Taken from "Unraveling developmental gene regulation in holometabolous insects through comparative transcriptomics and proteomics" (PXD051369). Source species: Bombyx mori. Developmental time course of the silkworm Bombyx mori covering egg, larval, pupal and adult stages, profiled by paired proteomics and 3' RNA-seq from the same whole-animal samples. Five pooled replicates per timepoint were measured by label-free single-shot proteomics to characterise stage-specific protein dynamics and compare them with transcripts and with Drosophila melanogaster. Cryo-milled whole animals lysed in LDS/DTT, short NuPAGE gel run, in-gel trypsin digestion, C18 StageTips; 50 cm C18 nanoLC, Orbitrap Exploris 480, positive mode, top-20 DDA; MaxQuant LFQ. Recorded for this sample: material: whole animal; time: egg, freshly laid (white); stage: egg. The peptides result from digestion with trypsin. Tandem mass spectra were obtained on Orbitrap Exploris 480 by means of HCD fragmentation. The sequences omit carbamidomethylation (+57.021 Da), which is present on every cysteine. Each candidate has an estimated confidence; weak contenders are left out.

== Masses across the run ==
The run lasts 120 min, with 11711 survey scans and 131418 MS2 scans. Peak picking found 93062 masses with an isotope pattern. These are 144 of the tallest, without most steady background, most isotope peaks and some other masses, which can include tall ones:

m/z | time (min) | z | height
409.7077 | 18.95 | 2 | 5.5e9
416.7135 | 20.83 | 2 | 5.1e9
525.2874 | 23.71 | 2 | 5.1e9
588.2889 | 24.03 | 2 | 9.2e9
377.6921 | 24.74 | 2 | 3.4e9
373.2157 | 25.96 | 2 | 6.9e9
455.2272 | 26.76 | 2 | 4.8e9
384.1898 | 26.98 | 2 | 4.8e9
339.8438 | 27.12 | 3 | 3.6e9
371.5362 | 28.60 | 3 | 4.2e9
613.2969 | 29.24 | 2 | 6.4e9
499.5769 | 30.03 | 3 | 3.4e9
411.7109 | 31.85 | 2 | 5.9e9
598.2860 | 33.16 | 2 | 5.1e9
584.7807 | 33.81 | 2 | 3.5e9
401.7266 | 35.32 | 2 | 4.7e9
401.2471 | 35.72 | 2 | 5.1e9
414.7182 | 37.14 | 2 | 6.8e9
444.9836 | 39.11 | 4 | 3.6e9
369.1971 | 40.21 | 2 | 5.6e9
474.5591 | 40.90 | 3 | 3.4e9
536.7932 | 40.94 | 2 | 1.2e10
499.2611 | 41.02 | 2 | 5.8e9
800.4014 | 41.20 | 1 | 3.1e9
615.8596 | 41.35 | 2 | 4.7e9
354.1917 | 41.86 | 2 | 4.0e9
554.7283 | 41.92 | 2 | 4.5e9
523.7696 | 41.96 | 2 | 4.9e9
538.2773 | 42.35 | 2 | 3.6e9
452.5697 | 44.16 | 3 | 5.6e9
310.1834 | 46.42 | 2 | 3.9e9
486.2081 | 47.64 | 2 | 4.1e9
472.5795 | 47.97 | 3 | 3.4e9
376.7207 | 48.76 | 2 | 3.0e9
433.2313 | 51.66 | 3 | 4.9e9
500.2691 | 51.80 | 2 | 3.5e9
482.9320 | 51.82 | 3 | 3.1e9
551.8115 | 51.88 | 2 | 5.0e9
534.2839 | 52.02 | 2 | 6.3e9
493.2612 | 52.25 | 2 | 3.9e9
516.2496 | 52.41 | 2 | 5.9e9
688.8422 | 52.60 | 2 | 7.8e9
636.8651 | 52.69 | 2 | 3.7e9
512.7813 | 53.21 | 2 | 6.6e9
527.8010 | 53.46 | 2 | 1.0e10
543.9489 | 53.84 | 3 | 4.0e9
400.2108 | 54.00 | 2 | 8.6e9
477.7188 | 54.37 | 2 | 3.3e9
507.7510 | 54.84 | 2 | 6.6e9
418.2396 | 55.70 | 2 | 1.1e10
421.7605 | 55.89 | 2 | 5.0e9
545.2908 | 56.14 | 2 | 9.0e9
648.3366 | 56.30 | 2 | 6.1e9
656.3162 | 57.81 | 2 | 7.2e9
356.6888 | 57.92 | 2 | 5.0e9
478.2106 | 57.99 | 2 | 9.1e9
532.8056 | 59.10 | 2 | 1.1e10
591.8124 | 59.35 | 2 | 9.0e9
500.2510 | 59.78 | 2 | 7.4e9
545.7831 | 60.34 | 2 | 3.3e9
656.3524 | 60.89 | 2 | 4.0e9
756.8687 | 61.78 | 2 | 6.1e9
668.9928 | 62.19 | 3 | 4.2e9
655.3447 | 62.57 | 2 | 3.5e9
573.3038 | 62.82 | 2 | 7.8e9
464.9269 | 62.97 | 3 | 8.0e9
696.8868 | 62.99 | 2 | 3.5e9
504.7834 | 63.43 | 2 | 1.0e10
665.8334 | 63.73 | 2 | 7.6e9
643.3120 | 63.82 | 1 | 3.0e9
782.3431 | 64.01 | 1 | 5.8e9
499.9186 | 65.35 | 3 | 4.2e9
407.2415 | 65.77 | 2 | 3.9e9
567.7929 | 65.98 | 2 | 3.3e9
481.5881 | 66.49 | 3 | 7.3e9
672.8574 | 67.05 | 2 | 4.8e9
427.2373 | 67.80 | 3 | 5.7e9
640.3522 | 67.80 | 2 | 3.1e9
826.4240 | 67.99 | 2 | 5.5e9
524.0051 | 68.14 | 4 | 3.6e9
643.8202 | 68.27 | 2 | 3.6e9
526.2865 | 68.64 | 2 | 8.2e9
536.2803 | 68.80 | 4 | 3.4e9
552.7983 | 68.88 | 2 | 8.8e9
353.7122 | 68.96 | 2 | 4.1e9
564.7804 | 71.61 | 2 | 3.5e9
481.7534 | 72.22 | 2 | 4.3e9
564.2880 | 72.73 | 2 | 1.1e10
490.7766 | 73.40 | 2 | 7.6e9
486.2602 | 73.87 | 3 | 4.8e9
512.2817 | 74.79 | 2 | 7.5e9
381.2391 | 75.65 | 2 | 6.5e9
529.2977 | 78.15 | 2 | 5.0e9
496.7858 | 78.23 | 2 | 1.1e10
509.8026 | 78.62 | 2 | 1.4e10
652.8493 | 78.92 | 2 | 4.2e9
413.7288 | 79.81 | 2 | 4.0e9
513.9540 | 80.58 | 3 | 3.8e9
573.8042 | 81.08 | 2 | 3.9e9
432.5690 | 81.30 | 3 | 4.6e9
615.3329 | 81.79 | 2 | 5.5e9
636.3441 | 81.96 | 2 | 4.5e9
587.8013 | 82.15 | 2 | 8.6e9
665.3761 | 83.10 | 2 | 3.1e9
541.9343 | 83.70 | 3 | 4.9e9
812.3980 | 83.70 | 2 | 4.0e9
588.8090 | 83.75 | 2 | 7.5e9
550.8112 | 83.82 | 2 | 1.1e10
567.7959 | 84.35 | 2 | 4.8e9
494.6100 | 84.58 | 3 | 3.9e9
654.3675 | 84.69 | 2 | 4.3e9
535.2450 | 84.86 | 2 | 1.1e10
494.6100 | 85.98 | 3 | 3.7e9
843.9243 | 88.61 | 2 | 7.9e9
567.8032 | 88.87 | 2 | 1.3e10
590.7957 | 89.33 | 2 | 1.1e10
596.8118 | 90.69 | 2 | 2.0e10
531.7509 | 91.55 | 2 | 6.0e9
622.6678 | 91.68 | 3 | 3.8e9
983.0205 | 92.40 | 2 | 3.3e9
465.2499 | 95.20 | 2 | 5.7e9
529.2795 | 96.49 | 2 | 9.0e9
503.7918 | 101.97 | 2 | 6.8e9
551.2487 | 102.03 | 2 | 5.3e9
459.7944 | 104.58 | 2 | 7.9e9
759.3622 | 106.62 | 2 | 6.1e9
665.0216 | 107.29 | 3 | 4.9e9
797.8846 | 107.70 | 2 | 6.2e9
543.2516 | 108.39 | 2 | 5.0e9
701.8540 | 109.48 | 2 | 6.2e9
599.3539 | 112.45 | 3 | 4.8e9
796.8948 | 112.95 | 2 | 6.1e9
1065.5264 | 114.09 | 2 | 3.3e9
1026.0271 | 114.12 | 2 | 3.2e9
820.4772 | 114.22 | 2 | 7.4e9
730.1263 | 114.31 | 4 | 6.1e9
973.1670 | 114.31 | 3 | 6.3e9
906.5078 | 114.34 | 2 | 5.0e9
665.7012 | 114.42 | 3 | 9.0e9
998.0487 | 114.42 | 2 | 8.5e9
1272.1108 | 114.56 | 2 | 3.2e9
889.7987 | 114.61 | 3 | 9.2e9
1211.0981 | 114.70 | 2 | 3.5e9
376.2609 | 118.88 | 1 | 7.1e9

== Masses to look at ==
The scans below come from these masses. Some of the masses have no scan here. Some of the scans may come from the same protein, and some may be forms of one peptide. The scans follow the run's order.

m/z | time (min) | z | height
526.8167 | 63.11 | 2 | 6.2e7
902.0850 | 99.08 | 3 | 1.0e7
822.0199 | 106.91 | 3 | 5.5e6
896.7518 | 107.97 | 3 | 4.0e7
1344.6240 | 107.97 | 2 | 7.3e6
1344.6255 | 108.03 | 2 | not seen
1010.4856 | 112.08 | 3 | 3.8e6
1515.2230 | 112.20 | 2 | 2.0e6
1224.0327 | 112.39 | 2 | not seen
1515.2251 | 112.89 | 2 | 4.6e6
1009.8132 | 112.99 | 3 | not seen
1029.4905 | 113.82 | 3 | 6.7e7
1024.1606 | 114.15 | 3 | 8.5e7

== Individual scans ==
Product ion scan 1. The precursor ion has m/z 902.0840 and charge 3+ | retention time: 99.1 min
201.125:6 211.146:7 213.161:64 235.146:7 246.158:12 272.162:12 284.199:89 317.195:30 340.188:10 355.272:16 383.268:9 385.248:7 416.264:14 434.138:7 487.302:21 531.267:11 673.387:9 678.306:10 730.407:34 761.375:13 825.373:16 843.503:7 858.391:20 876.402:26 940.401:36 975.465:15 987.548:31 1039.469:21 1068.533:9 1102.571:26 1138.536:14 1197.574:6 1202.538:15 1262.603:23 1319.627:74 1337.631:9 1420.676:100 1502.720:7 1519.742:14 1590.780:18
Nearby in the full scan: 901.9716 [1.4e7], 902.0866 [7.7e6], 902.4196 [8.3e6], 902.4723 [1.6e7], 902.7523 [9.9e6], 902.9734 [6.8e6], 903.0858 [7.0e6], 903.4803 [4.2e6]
Annotation:
  531.267 y4
  678.306 y5
  761.375 y6-CH4SO
  825.373 y6
  858.391 b7
  876.402 y7-CH4SO
  940.401 y7
  1039.469 y8
  1068.533 b9
  1138.536 y9-CH4SO
  1197.574 b10
  1202.538 y9
  1337.631 b12-H2O
  1502.720 b13
Proposed sequence: IKNDEEEPLEASFYVDFM[+15.9949]NNQR - highly likely
Protein: Vitellogenin (VG, Q27309)

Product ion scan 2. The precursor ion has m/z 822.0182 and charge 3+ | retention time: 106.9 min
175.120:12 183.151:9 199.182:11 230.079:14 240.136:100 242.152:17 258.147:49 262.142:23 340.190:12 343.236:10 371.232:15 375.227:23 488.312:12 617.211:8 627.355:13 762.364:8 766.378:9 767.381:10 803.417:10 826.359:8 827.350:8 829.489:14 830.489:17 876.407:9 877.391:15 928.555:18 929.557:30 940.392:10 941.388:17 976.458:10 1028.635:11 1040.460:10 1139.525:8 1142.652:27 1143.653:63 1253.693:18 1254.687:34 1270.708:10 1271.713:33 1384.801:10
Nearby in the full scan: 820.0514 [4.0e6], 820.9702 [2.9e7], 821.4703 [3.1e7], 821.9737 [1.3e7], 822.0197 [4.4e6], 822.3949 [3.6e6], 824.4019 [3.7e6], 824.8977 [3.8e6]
Annotation:
  175.120 y1
  230.079 b2
  617.211 b5
  762.364 y6-CH4SO
  826.359 y6
  827.350 b7
  877.391 y7-CH4SO
  941.388 y7
  976.458 y8-CH4SO
  1040.460 y8
  1139.525 y9-CH4SO
Proposed sequence: NDEEEPLEASFYVDFM[+15.9949]N[+0.9840]NQR - about even; or NDEEEPLEASFYVDFM[+15.9949]NN[+0.9840]QR - less likely; or NDEEEPLEASFYVDFM[+15.9949]NNQ[+0.9840]R - less likely
The fragments leave the site open.
Protein: Vitellogenin (VG, Q27309)

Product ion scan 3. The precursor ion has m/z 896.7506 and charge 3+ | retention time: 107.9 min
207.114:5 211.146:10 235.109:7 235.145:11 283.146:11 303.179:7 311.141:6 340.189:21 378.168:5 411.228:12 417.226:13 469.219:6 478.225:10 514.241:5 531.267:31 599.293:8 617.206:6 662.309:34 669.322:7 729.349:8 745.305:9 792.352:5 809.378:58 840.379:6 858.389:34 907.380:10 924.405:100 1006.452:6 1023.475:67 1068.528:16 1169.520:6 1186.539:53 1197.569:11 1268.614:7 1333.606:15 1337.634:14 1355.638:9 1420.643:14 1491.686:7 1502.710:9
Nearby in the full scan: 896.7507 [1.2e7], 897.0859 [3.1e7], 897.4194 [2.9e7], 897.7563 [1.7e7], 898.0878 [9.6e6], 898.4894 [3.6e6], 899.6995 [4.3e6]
Against scan 1, this peptide measures about 16.00 Da lighter. Recurring here: scan 1's b7, b9, b10, b13 and y4. Shifted by that mass: that scan's y5 to 662.309, y6 to 809.378, y7 to 924.405, y8 to 1023.475, y9 to 1186.539.
Annotation:
  207.114 internal SF-CO
  211.146 internal PL
  235.109 internal SF
  283.146 internal FY-CO
  303.179 y2
  311.141 internal FY
  340.189 internal EPL
  378.168 internal YVD
  411.228 internal PLEA
  417.226 y3
  469.219 b8-H2O++
  478.225 b8++
  514.241 y4-NH3
  531.267 y4
  599.293 b10++
  662.309 y5
  669.322 b12-H2O++
  729.349 b6
  792.352 y6-NH3
  809.378 y6
  840.379 b7-H2O
  858.389 b7
  907.380 y7-NH3
  924.405 y7
  1006.452 y8-NH3
  1023.475 y8
  1068.528 b9
  1169.520 y9-NH3
  1186.539 y9
  1197.569 b10
  1268.614 b11
  1333.606 y10
  1337.634 b12-H2O
  1355.638 b12
  1420.643 y11
  1491.686 y12
  1502.710 b13
Proposed sequence: IKNDEEEPLEASFYVDFMNNQR - almost certain
Protein: Vitellogenin (VG, Q27309)

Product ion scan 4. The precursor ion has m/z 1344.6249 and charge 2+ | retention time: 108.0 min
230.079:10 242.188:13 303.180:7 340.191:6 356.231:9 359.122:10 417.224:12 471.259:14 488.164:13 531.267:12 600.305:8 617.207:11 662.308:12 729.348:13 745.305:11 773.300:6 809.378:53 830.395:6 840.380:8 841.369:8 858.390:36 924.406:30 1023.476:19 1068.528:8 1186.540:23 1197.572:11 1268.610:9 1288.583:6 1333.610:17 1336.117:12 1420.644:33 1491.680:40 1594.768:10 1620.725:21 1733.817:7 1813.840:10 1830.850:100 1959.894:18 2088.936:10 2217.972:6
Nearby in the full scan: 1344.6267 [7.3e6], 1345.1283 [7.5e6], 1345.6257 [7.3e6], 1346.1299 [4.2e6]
The same neutral mass as scan 3, in a different charge state and at about the same time. The peaks in common include scan 3's y5, y6, y7, y8, y9, y10, y11 and y12.
Annotation:
  230.079 internal ND
  242.188 b2
  303.180 y2
  340.191 internal EPL
  356.231 b3
  359.122 internal NDE
  417.224 y3
  471.259 b4
  488.164 internal NDEE
  531.267 y4
  600.305 b5
  662.308 y5
  729.348 b6
  809.378 y6
  830.395 a7
  840.380 b7-H2O
  841.369 b7-NH3
  858.390 b7
  924.406 y7
  1023.476 y8
  1068.528 b9
  1186.540 y9
  1197.572 b10
  1268.610 b11
  1333.610 y10
  1336.117 parent-NH3++
  1420.644 y11
  1491.680 y12
  1620.725 y13
  1733.817 y14
  1813.840 y15-NH3
  1830.850 y15
  1959.894 y16
  2088.936 y17
  2217.972 y18
Proposed sequence: IKNDEEEPLEASFYVDFMNNQR - almost certain
Protein: Vitellogenin (VG, Q27309)

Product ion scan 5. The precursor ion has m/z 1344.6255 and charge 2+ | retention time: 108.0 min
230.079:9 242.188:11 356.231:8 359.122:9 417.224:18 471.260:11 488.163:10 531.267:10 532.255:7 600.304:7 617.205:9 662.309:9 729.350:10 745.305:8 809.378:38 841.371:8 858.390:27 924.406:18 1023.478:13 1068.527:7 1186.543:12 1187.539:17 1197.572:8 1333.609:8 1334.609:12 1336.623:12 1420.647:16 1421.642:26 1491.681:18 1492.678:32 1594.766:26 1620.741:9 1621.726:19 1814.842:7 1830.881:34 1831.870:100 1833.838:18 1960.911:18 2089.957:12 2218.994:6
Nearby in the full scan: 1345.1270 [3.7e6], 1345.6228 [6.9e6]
Same precursor as scan 4 and at about the same time. Recurring here: scan 4's y5, y6, y7, y8, y9, y10, y11 and y12.
Annotation:
  230.079 internal ND
  242.188 b2
  356.231 b3
  359.122 internal NDE
  417.224 y3
  471.260 b4
  488.163 internal NDEE
  531.267 y4
  600.304 b5
  662.309 y5
  729.350 b6
  809.378 y6
  841.371 b7-NH3
  858.390 b7
  924.406 y7
  1023.478 y8
  1068.527 b9
  1186.543 y9
  1187.539 y9 isotope
  1197.572 b10
  1333.609 y10
  1334.609 y10 isotope
  1420.647 y11
  1421.642 y11 isotope
  1491.681 y12
  1492.678 y12 isotope
Proposed sequence: IKNDEEEPLEASFYVDFMNNQR - almost certain
Protein: Vitellogenin (VG, Q27309)

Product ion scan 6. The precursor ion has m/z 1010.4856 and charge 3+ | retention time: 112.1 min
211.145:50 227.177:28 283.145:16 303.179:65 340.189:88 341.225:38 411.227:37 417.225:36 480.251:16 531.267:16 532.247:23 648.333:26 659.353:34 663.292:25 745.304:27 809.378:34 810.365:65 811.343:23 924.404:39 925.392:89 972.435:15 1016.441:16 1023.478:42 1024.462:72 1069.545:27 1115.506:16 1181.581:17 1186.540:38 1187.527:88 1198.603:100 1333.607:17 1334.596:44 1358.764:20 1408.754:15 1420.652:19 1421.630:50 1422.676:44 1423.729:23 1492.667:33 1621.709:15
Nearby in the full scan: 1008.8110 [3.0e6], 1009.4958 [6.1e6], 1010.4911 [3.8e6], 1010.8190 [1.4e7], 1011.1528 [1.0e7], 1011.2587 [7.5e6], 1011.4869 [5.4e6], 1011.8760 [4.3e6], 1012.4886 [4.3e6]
Annotation:
  211.145 internal PL
  227.177 b2
  303.179 y2
  340.189 internal EPL
  341.225 b3
  411.227 internal PLEA
  417.225 y3
  532.247 y4
  648.333 b11++
  663.292 y5
  810.365 y6
  925.392 y7
  972.435 y16-NH3++
  1024.462 y8
  1181.581 b10-NH3
  1187.527 y9
  1198.603 b10
  1334.596 y10
  1408.754 b12
  1421.630 y11
  1492.667 y12
  1621.709 y13
Proposed sequence: LLNIKNDEEEPLEASFYVDFMN[+0.9840]NQR - about even; or LLNIKNDEEEPLEASFYVDFMNN[+0.9840]QR - about even
The fragments leave the site open.
Protein: Vitellogenin (VG, Q27309)

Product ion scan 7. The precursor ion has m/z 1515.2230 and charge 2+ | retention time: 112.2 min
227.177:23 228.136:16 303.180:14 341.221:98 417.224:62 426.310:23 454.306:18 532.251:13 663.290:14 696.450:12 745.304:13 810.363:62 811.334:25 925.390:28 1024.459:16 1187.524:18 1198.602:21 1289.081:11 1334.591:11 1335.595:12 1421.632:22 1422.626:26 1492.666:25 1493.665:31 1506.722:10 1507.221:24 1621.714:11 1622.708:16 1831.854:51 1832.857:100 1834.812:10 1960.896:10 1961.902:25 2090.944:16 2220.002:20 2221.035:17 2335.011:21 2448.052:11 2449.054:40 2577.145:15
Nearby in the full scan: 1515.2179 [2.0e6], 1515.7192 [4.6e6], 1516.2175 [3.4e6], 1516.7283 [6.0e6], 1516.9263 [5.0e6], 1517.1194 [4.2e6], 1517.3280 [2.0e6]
Annotation:
  227.177 b2
  228.136 internal LN
  303.180 y2
  341.221 b3
  417.224 y3
  426.310 a4
  454.306 b4
  532.251 y4
  663.290 y5
  696.450 b6
  810.363 y6
  925.390 y7
  1024.459 y8
  1187.524 y9
  1198.602 b10
  1334.591 y10
  1335.595 y10 isotope
  1421.632 y11
  1422.626 y11 isotope
  1492.666 y12
  1493.665 y12 isotope
  1506.722 parent-NH3++
  1507.221 parent-NH3++ isotope
  1621.714 y13
  1622.708 y13 isotope
  1831.854 y15
  1832.857 y15 isotope
  1960.896 y16
  2448.052 y20
Proposed sequence: LLNIKNDEEEPLEASFYVDFMN[+0.9840]NQR - highly likely
Protein: Vitellogenin (VG, Q27309)

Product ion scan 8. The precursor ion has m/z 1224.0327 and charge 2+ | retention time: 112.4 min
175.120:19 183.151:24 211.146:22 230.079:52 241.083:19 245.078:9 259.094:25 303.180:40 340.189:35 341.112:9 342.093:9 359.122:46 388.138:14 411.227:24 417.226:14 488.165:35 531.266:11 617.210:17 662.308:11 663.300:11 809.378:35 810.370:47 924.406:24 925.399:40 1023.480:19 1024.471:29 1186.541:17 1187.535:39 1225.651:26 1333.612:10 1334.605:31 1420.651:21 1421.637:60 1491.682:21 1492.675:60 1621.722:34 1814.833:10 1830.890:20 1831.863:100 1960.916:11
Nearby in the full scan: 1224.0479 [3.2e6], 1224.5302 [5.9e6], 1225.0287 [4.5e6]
Against scan 3, this peptide measures about 241.18 Da lighter. The peaks in common include that scan's y5, y6, y7, y8, y9, y10, y11 and y12. Moved by the same mass: that scan's b6 to 488.165 (b4 here), b7 to 617.210 (b5 here).
Annotation:
  175.120 y1
  230.079 b2
  303.180 y2
  340.189 internal EPL
  341.112 b3-H2O
  342.093 b3-NH3
  359.122 b3
  388.138 internal EEE
  411.227 internal PLEA
  417.226 y3
  488.165 b4
  531.266 y4
  617.210 b5
  662.308 y5
  809.378 y6
  924.406 y7
  1023.480 y8
  1186.541 y9
  1333.612 y10
  1420.651 y11
  1491.682 y12
Proposed sequence: NDEEEPLEASFYVDFMNNQR - almost certain
Protein: Vitellogenin (VG, Q27309)

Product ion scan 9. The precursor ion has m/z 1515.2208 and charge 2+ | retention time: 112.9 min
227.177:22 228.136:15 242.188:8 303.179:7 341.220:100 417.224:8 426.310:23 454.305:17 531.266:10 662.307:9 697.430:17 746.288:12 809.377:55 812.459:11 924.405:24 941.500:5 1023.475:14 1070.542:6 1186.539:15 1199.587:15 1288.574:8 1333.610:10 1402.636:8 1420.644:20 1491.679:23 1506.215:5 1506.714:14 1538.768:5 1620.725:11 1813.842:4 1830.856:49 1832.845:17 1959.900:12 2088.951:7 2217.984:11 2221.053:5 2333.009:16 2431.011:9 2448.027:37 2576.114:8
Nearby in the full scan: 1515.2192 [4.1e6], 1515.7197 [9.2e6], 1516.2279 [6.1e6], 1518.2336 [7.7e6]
The same precursor as scan 7. A modification may sit on another residue here, which would move the fragments between the two sites. Recurring here: scan 7's b2, b3, b4, y2, y3 and y20.
Annotation:
  227.177 b2
  228.136 internal LN
  242.188 internal IK
  303.179 y2
  341.220 b3
  417.224 y3
  426.310 a4
  454.305 b4
  531.266 y4
  662.307 y5
  697.430 b6
  809.377 y6
  812.459 b7
  924.405 y7
  941.500 b8
  1023.475 y8
  1070.542 b9
  1186.539 y9
  1199.587 b10
  1288.574 y21++
  1333.610 y10
  1402.636 y11-H2O
  1420.644 y11
  1491.679 y12
  1506.215 parent-H2O++
  1506.714 parent-NH3++
  1538.768 b13
  1620.725 y13
  1813.842 y15-NH3
  1830.856 y15
  1959.900 y16
  2088.951 y17
  2217.984 y18
  2221.053 b19
  2333.009 y19
  2431.011 y20-NH3
  2448.027 y20
Proposed sequence: LLNIKN[+0.9840]DEEEPLEASFYVDFMNNQR - almost certain
Protein: Vitellogenin (VG, Q27309)

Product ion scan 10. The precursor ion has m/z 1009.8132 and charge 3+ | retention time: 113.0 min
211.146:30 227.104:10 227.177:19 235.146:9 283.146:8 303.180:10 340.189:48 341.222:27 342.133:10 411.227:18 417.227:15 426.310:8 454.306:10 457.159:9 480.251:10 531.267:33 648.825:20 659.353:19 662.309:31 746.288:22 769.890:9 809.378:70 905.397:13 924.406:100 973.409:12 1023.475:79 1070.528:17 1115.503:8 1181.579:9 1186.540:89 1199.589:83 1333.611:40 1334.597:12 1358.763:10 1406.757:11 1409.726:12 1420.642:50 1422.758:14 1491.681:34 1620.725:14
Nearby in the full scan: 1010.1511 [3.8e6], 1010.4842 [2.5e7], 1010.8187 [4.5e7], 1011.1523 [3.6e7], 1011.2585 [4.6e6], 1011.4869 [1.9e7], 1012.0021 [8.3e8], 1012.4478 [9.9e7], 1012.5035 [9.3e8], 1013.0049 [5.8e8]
Annotation:
  227.177 b2
  303.180 y2
  341.222 b3
  417.227 y3
  426.310 a4
  454.306 b4
  531.267 y4
  662.309 y5
  809.378 y6
  924.406 y7
  1023.475 y8
  1181.579 b10
  1186.540 y9
  1333.611 y10
  1420.642 y11
  1491.681 y12
  1620.725 y13
Proposed sequence: LLNIKN[-17.0265]DEEEP[+15.9949]LEASFYVDFMNNQR - about even
Protein: Vitellogenin (VG, Q27309), if the peptide is right

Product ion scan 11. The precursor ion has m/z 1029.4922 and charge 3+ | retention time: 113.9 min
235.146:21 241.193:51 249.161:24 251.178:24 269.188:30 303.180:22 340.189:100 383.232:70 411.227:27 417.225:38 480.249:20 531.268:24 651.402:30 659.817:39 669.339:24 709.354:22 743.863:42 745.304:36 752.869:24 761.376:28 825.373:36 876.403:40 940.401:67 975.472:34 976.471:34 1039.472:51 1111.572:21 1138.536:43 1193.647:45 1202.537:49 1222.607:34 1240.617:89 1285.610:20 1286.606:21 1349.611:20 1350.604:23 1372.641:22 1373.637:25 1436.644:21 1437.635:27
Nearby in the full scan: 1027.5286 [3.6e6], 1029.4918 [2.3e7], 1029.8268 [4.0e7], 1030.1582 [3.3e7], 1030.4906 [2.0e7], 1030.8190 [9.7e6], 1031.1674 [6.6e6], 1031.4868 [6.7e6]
Relative to scan 1, the neutral mass is about 382.22 Da heavier. The peaks in common include that scan's y4, y6, y7, y8 and y9. Moved by the same mass: scan 1's b7 to 1240.617 (b10 here).
Annotation:
  241.193 a2
  251.178 b2-H2O
  269.188 b2
  303.180 y2
  340.189 internal EPL
  383.232 b3
  411.227 internal PLEA
  417.225 y3
  531.268 y4
  669.339 b11++
  761.376 y6-CH4SO
  825.373 y6
  876.403 y7-CH4SO
  940.401 y7
  975.472 y8-CH4SO
  976.471 y8-CH4SO isotope
  1039.472 y8
  1111.572 b9
  1138.536 y9-CH4SO
  1202.537 y9
  1222.607 b10-H2O
  1240.617 b10
  1285.610 y10-CH4SO
  1286.606 y10-CH4SO isotope
  1349.611 y10
  1350.604 y10 isotope
  1372.641 y11-CH4SO
  1373.637 y11-CH4SO isotope
  1436.644 y11
  1437.635 y11 isotope
Proposed sequence: [+42.0106]-LLNIKNDEEEPLEASFYVDFM[+15.9949]NNQR - highly likely
Protein: Vitellogenin (VG, Q27309)

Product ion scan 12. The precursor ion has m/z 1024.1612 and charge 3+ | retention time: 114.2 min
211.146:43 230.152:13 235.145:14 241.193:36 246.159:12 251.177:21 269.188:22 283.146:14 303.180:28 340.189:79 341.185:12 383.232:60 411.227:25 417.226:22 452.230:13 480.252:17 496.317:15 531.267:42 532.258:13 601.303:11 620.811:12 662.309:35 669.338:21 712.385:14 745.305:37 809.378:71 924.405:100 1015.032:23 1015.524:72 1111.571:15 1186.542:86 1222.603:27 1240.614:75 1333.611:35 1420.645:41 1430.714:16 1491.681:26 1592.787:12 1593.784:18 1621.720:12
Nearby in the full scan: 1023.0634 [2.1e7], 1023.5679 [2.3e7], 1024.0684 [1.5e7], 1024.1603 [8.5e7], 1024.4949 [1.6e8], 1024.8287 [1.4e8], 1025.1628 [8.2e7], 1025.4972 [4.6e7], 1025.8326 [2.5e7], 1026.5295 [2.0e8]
Against scan 11, this peptide measures about 15.99 Da lighter. Recurring here: that scan's b2, b3, b9, b10, b11++, y2, y3 and y4. Shifted by that mass: that scan's y6 to 809.378, y7 to 924.405, y9 to 1186.542, y10 to 1333.611, y11 to 1420.645.
Annotation:
  211.146 internal PL
  241.193 a2
  251.177 b2-H2O
  269.188 b2
  303.180 y2
  340.189 internal EPL
  383.232 b3
  411.227 internal PLEA
  417.226 y3
  496.317 b4
  531.267 y4
  620.811 b10++
  662.309 y5
  669.338 b11++
  809.378 y6
  924.405 y7
  1111.571 b9
  1186.542 y9
  1222.603 b10-H2O
  1240.614 b10
  1333.611 y10
  1420.645 y11
  1491.681 y12
Proposed sequence: [+42.0106]-LLNIKNDEEEPLEASFYVDFMNNQR - highly likely
Protein: Vitellogenin (VG, Q27309)

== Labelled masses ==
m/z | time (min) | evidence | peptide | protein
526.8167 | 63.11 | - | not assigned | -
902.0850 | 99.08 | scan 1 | IKNDEEEPLEASFYVDFM[+15.9949]NNQR | VG
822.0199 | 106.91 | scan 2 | NDEEEPLEASFYVDFM[+15.9949]N[+0.9840]NQR (site uncertain) | VG
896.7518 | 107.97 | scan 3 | IKNDEEEPLEASFYVDFMNNQR | VG
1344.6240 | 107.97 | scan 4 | IKNDEEEPLEASFYVDFMNNQR | VG
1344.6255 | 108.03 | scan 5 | IKNDEEEPLEASFYVDFMNNQR | VG
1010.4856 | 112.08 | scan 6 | LLNIKNDEEEPLEASFYVDFMN[+0.9840]NQR (site uncertain) | VG
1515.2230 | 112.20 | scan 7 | LLNIKNDEEEPLEASFYVDFMN[+0.9840]NQR | VG
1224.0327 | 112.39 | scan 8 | NDEEEPLEASFYVDFMNNQR | VG
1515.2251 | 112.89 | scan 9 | LLNIKN[+0.9840]DEEEPLEASFYVDFMNNQR | VG
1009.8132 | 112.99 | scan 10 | LLNIKN[-17.0265]DEEEP[+15.9949]LEASFYVDFMNNQR (only a guess) | VG, if the peptide is right
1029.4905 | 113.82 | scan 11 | [+42.0106]-LLNIKNDEEEPLEASFYVDFM[+15.9949]NNQR | VG
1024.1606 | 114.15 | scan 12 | [+42.0106]-LLNIKNDEEEPLEASFYVDFMNNQR | VG

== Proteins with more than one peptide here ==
- Scans 1, 2, 3, 4, 5, 6, 7, 8, 9, 11 and 12: 3 peptides of Vitellogenin (VG, Q27309). These scans cover residues 867-891 of its 1782 residues. Scan 10 may belong here too.